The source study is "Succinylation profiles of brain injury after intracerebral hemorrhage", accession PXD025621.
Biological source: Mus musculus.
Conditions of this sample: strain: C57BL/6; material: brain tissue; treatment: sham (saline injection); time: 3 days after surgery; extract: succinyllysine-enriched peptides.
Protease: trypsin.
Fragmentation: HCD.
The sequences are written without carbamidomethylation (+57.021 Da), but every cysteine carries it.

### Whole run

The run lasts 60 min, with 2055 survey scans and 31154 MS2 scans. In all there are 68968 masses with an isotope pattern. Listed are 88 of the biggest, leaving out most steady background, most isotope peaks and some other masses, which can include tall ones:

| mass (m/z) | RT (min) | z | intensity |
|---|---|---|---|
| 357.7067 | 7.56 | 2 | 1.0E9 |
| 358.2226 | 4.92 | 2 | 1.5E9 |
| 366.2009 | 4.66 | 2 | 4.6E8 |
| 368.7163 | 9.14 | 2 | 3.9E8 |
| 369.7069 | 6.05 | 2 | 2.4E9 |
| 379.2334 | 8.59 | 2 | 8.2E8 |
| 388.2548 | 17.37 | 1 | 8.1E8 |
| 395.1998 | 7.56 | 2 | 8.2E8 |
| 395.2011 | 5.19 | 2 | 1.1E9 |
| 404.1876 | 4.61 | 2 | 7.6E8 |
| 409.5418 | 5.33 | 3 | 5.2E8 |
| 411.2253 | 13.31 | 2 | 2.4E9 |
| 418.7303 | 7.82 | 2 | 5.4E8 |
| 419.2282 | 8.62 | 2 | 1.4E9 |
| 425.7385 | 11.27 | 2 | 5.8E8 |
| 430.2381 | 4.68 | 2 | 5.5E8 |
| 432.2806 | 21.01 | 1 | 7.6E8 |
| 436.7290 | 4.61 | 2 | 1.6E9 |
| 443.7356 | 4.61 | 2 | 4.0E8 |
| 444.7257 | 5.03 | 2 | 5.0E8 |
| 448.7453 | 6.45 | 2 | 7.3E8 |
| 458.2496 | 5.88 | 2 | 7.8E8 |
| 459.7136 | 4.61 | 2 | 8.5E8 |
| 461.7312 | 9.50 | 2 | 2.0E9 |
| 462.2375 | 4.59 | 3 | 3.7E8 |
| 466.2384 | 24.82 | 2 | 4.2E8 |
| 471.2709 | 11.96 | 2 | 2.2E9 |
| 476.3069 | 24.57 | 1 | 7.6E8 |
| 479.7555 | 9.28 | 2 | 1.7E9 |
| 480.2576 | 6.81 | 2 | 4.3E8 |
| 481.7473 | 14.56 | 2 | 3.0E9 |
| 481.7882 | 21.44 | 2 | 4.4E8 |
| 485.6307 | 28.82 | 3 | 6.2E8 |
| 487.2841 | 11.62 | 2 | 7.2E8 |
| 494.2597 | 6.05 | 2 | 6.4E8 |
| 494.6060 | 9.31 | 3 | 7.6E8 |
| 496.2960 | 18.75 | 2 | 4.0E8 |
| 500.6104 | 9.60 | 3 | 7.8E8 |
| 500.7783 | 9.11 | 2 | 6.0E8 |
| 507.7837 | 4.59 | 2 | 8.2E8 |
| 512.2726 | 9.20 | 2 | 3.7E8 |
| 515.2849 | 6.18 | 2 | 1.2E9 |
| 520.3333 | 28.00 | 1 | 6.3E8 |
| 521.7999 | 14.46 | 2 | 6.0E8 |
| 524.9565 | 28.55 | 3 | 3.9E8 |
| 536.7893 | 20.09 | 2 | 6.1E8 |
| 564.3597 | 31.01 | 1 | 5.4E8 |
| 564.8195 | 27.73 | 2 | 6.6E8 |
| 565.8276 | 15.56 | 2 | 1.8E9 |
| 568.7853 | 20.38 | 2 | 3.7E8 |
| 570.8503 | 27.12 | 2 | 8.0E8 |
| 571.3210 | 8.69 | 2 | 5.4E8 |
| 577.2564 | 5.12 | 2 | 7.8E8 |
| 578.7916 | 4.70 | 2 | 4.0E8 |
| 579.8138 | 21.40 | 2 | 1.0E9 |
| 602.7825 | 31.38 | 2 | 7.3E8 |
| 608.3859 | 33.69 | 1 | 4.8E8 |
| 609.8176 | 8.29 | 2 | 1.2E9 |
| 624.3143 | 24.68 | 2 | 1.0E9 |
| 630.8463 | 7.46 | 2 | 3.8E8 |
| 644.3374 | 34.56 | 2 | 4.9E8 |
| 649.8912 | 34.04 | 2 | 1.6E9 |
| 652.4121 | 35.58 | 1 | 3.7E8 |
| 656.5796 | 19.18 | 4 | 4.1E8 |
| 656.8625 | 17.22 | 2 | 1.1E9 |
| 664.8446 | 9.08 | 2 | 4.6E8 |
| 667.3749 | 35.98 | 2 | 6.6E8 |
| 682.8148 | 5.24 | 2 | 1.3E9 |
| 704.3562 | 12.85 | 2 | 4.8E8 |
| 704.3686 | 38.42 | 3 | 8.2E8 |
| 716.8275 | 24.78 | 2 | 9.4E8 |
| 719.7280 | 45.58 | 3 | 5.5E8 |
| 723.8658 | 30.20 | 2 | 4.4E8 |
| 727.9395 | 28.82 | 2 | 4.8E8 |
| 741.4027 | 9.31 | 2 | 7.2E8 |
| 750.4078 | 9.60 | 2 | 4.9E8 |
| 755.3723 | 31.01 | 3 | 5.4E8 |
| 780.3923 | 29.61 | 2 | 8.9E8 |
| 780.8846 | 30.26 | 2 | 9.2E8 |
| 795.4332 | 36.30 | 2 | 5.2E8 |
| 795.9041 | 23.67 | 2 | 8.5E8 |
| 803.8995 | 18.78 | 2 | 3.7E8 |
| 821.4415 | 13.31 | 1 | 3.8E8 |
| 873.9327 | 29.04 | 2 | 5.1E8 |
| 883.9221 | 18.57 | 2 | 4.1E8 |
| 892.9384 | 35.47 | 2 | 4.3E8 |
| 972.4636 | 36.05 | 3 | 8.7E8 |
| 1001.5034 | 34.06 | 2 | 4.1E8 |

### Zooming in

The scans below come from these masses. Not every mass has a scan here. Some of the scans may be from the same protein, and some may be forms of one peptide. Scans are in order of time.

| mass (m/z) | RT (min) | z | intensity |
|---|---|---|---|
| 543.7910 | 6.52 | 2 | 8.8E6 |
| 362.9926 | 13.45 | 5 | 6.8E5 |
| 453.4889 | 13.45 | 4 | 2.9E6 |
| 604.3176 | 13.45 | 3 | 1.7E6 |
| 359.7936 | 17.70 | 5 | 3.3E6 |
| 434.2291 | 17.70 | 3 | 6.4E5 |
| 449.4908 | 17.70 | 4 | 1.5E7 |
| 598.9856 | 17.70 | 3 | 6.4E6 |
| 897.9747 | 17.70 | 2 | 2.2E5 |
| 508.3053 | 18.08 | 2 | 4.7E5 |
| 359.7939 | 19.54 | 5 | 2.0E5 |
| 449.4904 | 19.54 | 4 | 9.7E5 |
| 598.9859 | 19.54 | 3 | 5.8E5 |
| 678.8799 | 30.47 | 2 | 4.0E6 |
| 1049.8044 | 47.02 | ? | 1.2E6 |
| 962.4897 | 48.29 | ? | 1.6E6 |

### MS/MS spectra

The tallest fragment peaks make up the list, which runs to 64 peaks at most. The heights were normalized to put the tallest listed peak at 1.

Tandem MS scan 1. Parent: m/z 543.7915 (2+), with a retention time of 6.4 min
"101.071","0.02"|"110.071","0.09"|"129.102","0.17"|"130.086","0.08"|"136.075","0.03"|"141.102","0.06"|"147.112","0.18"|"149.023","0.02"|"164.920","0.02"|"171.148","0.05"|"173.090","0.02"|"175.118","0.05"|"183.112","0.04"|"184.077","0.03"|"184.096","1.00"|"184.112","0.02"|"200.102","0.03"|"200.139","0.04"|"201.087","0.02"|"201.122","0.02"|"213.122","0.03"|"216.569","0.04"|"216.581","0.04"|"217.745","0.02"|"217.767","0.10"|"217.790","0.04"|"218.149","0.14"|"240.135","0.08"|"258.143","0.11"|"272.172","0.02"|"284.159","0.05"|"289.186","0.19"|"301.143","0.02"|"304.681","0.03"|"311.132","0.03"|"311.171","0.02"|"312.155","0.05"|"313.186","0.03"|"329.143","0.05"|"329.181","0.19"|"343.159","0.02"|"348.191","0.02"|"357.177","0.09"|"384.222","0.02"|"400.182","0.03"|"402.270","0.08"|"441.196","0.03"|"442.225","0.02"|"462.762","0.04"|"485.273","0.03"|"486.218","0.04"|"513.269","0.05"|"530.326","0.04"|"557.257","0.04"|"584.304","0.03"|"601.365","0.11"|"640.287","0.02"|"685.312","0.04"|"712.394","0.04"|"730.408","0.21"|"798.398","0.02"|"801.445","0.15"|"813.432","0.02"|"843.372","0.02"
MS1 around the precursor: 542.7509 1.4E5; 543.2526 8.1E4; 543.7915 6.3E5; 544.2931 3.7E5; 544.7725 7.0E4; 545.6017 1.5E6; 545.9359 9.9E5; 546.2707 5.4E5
Match: QEAK[+100.0160]QLAAK (almost certain)
Assigned peaks: a1 101.071 | y1-H2O 129.102 | y1-NH3 130.086 | y1 147.112 | y2-H2O 200.139 | y2-NH3 201.122 | y2 218.149 | y3 289.186 | b3-H2O 311.132 | QLA internal 313.186 | b3 329.143 | b5++ 343.159 | QLAA internal 384.222 | y4 402.270 | y5 530.326 | b4 557.257 | b5 685.312 | b6 798.398

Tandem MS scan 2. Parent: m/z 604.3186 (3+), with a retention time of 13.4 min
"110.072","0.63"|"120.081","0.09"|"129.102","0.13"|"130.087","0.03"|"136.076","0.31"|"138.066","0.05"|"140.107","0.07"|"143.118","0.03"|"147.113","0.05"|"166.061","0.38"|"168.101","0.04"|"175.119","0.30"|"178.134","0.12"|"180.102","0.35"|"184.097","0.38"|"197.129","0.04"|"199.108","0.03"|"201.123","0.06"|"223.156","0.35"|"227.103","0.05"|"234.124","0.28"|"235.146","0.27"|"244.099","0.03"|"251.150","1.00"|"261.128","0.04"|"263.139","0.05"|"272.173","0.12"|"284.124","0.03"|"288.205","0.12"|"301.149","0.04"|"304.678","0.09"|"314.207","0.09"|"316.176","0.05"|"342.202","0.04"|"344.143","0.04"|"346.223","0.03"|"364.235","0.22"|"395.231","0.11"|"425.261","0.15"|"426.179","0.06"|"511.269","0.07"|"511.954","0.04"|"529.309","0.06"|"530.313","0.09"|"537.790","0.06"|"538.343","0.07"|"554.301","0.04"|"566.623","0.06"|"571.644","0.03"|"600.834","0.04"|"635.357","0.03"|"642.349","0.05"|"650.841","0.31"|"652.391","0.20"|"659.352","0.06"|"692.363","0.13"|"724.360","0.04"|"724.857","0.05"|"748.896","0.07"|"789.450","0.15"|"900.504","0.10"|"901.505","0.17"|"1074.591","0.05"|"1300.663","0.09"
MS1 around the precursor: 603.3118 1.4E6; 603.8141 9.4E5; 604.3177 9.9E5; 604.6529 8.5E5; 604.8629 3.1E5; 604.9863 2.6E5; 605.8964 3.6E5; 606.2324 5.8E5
Match: LHLM[+15.9949]PEGK[+100.0160]HNLHLR (almost certain)
Assigned peaks: Imm-H 110.072 | y1 175.119 | PE-CO internal 199.108 | a2 223.156 | PE internal 227.103 | b2 251.150 | LM[+15.9949] internal 261.128 | PEG internal 284.124 | y2 288.205 | b3-H2O 346.223 | b3 364.235 | y6++ 395.231 | y3 425.261 | b4 511.269 | y8++ 537.790 | y4 538.343 | y13+++ 566.623 | y5-NH3 635.357 | y10++ 650.841 | y5 652.391 | y11-CH4SO++ 692.363 | y11++ 724.360 | y11++ isotope 724.857 | y6 789.450 | y8 1074.591 | y10 1300.663

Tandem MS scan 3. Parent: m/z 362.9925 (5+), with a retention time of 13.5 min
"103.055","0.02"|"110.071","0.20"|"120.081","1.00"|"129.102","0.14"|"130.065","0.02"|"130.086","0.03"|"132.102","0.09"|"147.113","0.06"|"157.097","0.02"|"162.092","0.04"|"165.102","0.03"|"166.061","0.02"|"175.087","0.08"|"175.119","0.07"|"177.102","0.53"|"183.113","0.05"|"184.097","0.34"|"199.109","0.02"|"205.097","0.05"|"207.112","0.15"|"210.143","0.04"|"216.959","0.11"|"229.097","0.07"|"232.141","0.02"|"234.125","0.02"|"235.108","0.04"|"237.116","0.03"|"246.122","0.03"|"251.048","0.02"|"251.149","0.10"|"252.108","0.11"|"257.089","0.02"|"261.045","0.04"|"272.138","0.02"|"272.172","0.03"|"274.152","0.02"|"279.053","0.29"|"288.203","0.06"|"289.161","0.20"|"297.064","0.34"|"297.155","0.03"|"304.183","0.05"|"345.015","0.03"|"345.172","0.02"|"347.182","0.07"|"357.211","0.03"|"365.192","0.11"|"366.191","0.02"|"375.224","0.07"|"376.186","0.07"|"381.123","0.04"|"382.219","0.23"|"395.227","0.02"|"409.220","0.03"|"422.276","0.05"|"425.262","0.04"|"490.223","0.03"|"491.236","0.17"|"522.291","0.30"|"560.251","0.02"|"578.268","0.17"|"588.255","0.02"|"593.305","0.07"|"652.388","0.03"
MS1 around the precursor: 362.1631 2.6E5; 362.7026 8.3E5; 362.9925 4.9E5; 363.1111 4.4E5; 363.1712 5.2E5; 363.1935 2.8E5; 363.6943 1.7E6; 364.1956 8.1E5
The same neutral mass as scan 2, at another charge and at about the same time. Recurring here: that scan's b2, y1, y2, y3, y5 and y6++.
Match: LHLM[+15.9949]PEGK[+100.0160]HNLHLR (highly likely)
Assigned peaks: Imm-H 110.071 | y1 175.119 | b2 251.149 | y2 288.203 | y6++ 395.227 | y3 425.262 | y9-H2O++ 593.305 | y5 652.388

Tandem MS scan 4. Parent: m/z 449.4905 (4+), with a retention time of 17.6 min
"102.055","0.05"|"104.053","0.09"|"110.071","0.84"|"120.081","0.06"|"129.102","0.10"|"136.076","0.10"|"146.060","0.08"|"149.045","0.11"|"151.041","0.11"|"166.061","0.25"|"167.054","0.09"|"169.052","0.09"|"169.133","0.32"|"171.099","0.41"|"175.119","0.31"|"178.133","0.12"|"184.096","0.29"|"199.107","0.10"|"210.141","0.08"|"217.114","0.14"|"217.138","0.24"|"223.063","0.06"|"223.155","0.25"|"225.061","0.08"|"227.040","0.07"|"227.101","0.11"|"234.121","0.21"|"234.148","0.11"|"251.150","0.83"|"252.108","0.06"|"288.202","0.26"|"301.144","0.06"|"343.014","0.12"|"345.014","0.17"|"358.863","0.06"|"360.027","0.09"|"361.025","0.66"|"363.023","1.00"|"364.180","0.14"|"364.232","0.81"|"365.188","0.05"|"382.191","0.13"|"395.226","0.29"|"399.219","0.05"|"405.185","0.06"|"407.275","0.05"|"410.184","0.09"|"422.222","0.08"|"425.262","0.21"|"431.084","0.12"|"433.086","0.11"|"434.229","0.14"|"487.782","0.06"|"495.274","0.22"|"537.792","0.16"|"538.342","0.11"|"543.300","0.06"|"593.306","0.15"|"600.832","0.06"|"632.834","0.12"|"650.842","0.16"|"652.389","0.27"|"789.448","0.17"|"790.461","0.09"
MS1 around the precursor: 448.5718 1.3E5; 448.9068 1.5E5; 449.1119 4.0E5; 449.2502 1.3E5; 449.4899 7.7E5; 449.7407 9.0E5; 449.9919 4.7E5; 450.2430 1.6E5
Relative to scan 3, this peptide measures about 15.99 Da lighter. Recurring here: scan 3's b2, y1, y2, y3, y5 and y6++.
Match: LHLMPEGK[+100.0160]HNLHLR (almost certain)
Assigned peaks: Imm-E 102.055 | Imm-M 104.053 | Imm-H 110.071 | y1 175.119 | PE-CO internal 199.107 | a2 223.155 | PE internal 227.101 | b2 251.150 | HN internal 252.108 | y2 288.202 | y8+++ 358.863 | b3 364.232 | HLM internal 382.191 | y6++ 395.226 | y3 425.262 | y10+++ 434.229 | b4 495.274 | y8++ 537.792 | y4 538.342 | y9-H2O++ 593.306 | y10++ 650.842 | y5 652.389 | y6 789.448

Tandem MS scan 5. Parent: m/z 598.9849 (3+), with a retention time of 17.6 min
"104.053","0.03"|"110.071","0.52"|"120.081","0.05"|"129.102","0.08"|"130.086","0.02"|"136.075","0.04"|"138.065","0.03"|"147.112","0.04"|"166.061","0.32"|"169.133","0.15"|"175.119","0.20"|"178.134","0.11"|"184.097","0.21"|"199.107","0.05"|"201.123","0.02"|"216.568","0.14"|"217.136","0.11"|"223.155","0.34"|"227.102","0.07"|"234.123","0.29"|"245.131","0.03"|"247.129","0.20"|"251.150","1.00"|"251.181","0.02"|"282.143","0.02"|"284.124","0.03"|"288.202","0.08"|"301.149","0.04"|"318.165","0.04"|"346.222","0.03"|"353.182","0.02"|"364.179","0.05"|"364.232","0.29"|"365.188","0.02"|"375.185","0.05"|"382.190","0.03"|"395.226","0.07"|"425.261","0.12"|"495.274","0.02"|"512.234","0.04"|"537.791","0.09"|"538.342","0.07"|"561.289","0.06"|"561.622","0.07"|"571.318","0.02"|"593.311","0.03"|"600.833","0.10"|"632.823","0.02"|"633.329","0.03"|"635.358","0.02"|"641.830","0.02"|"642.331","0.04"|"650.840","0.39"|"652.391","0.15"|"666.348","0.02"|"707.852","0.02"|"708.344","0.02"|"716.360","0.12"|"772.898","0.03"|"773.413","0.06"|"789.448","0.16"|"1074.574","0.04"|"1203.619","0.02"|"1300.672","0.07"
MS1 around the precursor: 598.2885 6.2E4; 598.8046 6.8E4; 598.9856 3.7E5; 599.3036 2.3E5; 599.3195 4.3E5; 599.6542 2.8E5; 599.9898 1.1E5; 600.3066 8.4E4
The same neutral mass as scan 4, in a different charge state and at about the same time. Recurring here: that scan's y2, y3, y4, y5, y6, y6++, y8++ and y10++.
Match: LHLMPEGK[+100.0160]HNLHLR (almost certain)
Assigned peaks: Imm-M 104.053 | Imm-H 110.071 | y1 175.119 | PE-CO internal 199.107 | LM-CO internal 217.136 | a2 223.155 | PE internal 227.102 | LM internal 245.131 | b2 251.150 | PEG internal 284.124 | y2 288.202 | b3-H2O 346.222 | b3 364.232 | HLM internal 382.190 | y6++ 395.226 | y3 425.261 | b4 495.274 | PEGK[+100.0160] internal 512.234 | y8++ 537.791 | y4 538.342 | y13+++ 561.289 | y13+++ isotope 561.622 | p-NH3+++ 593.311 | y5-NH3 635.358 | y10-H2O++ 641.830 | y10-NH3++ 642.331 | y10++ 650.840 | y5 652.391 | y11-NH3++ 707.852 | y11++ 716.360 | y12++ 772.898 | y6 789.448 | y8 1074.574 | y9 1203.619 | y10 1300.672

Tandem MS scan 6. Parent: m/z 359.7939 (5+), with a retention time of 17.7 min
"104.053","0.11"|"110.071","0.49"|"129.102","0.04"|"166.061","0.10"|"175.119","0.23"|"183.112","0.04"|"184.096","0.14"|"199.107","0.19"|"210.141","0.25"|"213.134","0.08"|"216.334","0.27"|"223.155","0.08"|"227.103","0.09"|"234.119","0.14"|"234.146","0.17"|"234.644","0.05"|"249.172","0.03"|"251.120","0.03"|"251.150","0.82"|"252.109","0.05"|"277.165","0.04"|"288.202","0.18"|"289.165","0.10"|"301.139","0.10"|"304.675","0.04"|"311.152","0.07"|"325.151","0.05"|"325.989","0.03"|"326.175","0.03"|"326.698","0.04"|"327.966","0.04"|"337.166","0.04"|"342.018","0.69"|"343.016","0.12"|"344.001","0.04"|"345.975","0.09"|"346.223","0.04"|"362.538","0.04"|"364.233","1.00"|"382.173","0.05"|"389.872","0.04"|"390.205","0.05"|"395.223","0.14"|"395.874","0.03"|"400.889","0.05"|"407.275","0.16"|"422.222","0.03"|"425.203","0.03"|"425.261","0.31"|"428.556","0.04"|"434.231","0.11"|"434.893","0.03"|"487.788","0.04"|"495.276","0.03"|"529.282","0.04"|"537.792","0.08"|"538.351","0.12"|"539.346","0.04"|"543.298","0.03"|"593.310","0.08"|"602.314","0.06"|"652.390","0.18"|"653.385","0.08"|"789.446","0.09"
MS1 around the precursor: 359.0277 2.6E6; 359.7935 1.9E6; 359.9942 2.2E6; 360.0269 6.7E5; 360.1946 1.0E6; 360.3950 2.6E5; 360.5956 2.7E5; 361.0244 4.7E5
Same neutral mass as scan 4, in a different charge state and at about the same time. Shared peaks include that scan's y1, y2, y3, y5, y6, y6++, y8++ and y10+++.
Match: LHLMPEGK[+100.0160]HNLHLR (almost certain)
Assigned peaks: Imm-M 104.053 | Imm-H 110.071 | y1 175.119 | PE-CO internal 199.107 | y3++ 213.134 | a2 223.155 | PE internal 227.103 | b2 251.150 | HN internal 252.109 | y2 288.202 | y5++ 326.698 | b3-H2O 346.223 | b3 364.233 | y6++ 395.223 | y3 425.261 | y10+++ 434.231 | b4 495.276 | y8-NH3++ 529.282 | y8++ 537.792 | y9-H2O++ 593.310 | y9++ 602.314 | y5 652.390 | y6 789.446

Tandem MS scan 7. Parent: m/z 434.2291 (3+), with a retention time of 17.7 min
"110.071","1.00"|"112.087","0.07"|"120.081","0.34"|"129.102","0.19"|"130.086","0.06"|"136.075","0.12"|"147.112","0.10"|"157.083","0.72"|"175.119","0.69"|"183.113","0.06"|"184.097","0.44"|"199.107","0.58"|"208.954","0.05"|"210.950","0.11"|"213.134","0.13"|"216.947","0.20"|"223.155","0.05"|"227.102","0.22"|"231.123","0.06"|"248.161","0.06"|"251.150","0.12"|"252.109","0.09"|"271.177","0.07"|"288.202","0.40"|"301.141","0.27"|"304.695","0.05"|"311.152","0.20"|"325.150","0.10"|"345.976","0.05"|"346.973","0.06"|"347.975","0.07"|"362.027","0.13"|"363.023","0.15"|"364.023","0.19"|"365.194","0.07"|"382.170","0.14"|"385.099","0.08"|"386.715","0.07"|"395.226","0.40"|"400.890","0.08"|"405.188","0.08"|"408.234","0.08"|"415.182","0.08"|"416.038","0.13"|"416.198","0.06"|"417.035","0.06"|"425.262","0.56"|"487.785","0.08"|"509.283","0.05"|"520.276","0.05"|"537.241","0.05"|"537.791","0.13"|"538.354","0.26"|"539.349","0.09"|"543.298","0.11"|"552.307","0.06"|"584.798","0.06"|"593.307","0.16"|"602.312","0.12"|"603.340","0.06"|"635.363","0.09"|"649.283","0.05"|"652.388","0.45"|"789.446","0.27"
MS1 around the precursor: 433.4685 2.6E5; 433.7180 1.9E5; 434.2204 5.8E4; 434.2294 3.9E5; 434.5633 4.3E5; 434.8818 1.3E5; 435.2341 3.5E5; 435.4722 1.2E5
Against scan 5, the neutral mass is about 494.27 Da lighter. The two peak together, so the shorter may have broken off the longer in the ion source. Recurring here: scan 5's y1, y2, y3, y5, y6, y6++ and y8++.
Match: PEGK[+100.0160]HNLHLR (highly likely)
Assigned peaks: Imm-H 110.071 | Imm-R-NH3 112.087 | y1 175.119 | a2 199.107 | y3++ 213.134 | LH-CO internal 223.155 | b2 227.102 | LH internal 251.150 | HN internal 252.109 | y2-NH3 271.177 | y2 288.202 | b5++ 325.150 | HNL internal 365.194 | b6++ 382.170 | y6-NH3++ 386.715 | y6++ 395.226 | y3-NH3 408.234 | EGK[+100.0160] internal 415.182 | y3 425.262 | y7++ 509.283 | GK[+100.0160]HN internal 537.241 | y8++ 537.791 | y9-H2O++ 593.307 | y9++ 602.312 | y5-NH3 635.363 | y5 652.388 | y6 789.446

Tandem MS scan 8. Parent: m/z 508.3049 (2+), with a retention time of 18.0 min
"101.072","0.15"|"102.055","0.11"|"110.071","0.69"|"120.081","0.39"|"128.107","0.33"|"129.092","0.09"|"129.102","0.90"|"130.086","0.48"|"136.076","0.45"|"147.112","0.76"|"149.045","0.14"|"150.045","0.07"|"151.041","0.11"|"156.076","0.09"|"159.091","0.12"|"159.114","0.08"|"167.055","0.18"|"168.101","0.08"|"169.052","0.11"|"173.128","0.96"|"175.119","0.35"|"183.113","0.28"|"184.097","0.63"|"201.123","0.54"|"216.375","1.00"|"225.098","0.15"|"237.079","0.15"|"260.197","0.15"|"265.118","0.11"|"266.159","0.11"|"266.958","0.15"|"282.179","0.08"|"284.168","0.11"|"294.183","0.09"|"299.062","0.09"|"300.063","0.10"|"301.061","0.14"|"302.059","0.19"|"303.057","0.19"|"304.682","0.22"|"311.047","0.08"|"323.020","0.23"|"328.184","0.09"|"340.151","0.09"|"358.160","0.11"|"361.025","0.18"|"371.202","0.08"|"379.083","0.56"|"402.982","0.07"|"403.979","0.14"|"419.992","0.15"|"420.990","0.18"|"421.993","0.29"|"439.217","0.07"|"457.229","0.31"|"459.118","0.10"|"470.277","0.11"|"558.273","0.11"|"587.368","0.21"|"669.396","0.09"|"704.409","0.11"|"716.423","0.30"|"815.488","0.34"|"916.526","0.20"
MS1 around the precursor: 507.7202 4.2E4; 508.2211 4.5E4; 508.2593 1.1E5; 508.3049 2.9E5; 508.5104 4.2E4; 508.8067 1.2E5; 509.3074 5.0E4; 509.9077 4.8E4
Match: VTVEK[+100.0160]VIK (almost certain)
Assigned peaks: Imm-E 102.055 | y1-H2O 129.102 | y1-NH3 130.086 | y1 147.112 | a2 173.128 | b2-H2O 183.113 | b2 201.123 | y2 260.197 | b3-H2O 282.179 | VEK[+100.0160]-H2O internal 439.217 | VEK[+100.0160] internal 457.229 | TVEK[+100.0160] internal 558.273 | y5 716.423 | y6 815.488 | y7 916.526

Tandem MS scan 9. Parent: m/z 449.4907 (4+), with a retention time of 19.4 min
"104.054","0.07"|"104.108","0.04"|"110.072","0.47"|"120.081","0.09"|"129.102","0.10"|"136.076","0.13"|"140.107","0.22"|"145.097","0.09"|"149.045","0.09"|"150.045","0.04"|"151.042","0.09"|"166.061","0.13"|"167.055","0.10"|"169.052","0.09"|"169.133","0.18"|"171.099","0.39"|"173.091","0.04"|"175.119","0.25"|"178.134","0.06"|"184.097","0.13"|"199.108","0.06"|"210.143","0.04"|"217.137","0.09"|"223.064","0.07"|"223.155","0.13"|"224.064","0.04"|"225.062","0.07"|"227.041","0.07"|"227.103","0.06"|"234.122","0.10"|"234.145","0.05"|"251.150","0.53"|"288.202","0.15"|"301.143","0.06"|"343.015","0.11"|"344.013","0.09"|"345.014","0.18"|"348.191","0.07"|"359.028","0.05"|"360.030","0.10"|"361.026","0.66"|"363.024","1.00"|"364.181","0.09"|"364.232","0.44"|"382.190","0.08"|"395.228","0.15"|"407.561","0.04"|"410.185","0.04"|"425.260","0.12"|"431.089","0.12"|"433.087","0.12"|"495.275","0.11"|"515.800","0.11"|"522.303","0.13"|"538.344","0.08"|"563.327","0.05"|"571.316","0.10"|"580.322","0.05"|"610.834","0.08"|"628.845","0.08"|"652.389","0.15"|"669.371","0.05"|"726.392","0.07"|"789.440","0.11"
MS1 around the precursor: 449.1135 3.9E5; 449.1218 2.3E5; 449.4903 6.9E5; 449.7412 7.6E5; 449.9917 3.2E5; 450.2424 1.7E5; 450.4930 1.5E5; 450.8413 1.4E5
The same neutral mass as scan 6, at another charge, but 2 min later. The peaks in common include scan 6's b3, b4, y1, y2, y3, y5, y6 and y6++.
Match: LHLMPEGK[+100.0160]HNLHLR (almost certain)
Assigned peaks: Imm-M 104.054 | Imm-H 110.072 | y1 175.119 | a2 223.155 | b2 251.150 | y2 288.202 | b3 364.232 | HLM internal 382.190 | y6++ 395.228 | y3 425.260 | b4 495.275 | y4 538.344 | y5 652.389 | y6 789.440

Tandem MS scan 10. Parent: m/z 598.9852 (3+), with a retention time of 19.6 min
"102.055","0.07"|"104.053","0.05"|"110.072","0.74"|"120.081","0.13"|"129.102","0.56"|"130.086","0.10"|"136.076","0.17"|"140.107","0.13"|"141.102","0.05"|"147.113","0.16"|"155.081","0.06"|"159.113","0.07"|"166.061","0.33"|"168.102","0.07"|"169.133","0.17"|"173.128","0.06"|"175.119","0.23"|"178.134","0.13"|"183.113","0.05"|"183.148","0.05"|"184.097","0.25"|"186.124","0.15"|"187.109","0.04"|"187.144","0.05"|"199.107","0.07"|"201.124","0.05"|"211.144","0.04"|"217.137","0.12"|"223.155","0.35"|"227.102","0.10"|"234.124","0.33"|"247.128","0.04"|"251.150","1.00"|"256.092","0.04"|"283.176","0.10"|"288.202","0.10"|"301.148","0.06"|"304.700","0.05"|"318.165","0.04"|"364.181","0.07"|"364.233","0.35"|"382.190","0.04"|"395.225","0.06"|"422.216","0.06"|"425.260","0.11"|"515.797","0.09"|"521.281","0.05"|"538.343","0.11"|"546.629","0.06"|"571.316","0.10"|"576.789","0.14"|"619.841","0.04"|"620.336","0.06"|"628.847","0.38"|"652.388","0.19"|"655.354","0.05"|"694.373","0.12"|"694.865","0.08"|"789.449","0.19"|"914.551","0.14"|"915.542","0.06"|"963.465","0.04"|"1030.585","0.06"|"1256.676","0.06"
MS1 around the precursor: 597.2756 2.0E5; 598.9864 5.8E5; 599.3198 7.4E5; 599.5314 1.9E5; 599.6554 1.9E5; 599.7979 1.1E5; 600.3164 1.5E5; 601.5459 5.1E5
Same neutral mass as scan 9, at another charge and at about the same time. Recurring here: that scan's b3, y1, y2, y3, y4, y5, y6 and y6++.
Match: LHLMPEGK[+100.0160]HNLHLR (almost certain)
Assigned peaks: Imm-E 102.055 | Imm-M 104.053 | Imm-H 110.072 | y1 175.119 | a2 223.155 | b2 251.150 | y2 288.202 | b3 364.233 | HLM internal 382.190 | y6++ 395.225 | y3 425.260 | y4 538.343 | y5 652.388 | y6 789.449

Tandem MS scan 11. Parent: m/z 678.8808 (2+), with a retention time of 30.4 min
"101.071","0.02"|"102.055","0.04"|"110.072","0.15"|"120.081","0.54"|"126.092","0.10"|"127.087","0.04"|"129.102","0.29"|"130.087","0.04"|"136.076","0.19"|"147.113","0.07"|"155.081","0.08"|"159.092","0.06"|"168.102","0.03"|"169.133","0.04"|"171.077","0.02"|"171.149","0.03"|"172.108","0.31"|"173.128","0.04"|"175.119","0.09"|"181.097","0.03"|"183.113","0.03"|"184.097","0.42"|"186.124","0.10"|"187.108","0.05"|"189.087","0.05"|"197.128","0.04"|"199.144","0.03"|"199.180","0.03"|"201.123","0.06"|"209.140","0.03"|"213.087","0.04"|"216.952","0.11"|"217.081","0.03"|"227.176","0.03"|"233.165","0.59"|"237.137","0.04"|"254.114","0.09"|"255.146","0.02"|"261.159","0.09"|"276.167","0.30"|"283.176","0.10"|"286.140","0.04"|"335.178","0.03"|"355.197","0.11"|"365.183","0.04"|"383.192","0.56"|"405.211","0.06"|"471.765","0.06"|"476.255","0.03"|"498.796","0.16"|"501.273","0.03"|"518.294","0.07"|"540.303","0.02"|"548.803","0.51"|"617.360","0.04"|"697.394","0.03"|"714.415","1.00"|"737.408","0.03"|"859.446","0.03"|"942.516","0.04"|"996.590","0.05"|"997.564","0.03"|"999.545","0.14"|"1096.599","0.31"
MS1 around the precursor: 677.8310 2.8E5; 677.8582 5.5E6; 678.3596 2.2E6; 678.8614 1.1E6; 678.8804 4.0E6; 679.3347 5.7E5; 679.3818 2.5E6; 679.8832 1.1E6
Match: FIPGK[+100.0160]PVLETR (almost certain)
Assigned peaks: Imm-E 102.055 | Imm-F 120.081 | PG-CO internal 127.087 | PG internal 155.081 | PV-CO internal 169.133 | y1 175.119 | PV internal 197.128 | a2 233.165 | b2 261.159 | y2 276.167 | GK[+100.0160] internal 286.140 | PGK[+100.0160] internal 383.192 | y3 405.211 | y7++ 471.765 | y4 518.294 | PVLET internal 540.303 | y9++ 548.803 | y5 617.360 | y6-NH3 697.394 | y6 714.415 | y7 942.516 | y8 999.545 | y9 1096.599

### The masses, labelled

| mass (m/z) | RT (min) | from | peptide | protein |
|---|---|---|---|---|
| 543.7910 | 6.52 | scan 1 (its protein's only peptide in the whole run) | QEAK[+100.0160]QLAAK | Eif2ak2 (rests on one peptide) |
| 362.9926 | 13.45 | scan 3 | LHLM[+15.9949]PEGK[+100.0160]HNLHLR | Bphl |
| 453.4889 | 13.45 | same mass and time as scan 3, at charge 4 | LHLM[+15.9949]PEGK[+100.0160]HNLHLR | Bphl |
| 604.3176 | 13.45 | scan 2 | LHLM[+15.9949]PEGK[+100.0160]HNLHLR | Bphl |
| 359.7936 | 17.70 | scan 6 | LHLMPEGK[+100.0160]HNLHLR | Bphl |
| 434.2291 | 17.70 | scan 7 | PEGK[+100.0160]HNLHLR | Bphl |
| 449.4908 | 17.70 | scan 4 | LHLMPEGK[+100.0160]HNLHLR | Bphl |
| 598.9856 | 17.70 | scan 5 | LHLMPEGK[+100.0160]HNLHLR | Bphl |
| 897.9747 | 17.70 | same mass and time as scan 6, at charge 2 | LHLMPEGK[+100.0160]HNLHLR | Bphl |
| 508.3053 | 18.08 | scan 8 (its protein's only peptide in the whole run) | VTVEK[+100.0160]VIK | Plec (rests on one peptide) |
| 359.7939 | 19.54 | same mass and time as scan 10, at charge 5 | LHLMPEGK[+100.0160]HNLHLR | Bphl |
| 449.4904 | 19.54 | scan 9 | LHLMPEGK[+100.0160]HNLHLR | Bphl |
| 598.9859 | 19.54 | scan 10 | LHLMPEGK[+100.0160]HNLHLR | Bphl |
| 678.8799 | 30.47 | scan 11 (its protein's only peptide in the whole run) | FIPGK[+100.0160]PVLETR | Nfu1 (rests on one peptide) |
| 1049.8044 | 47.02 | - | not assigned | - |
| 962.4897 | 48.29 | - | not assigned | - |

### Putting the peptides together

- Scans 2, 3, 4, 5, 6, 7, 9 and 10: 2 peptides of Serine hydrolase BPHL (Bphl, Q8R164). These scans cover residues 264-277 of its 291 residues.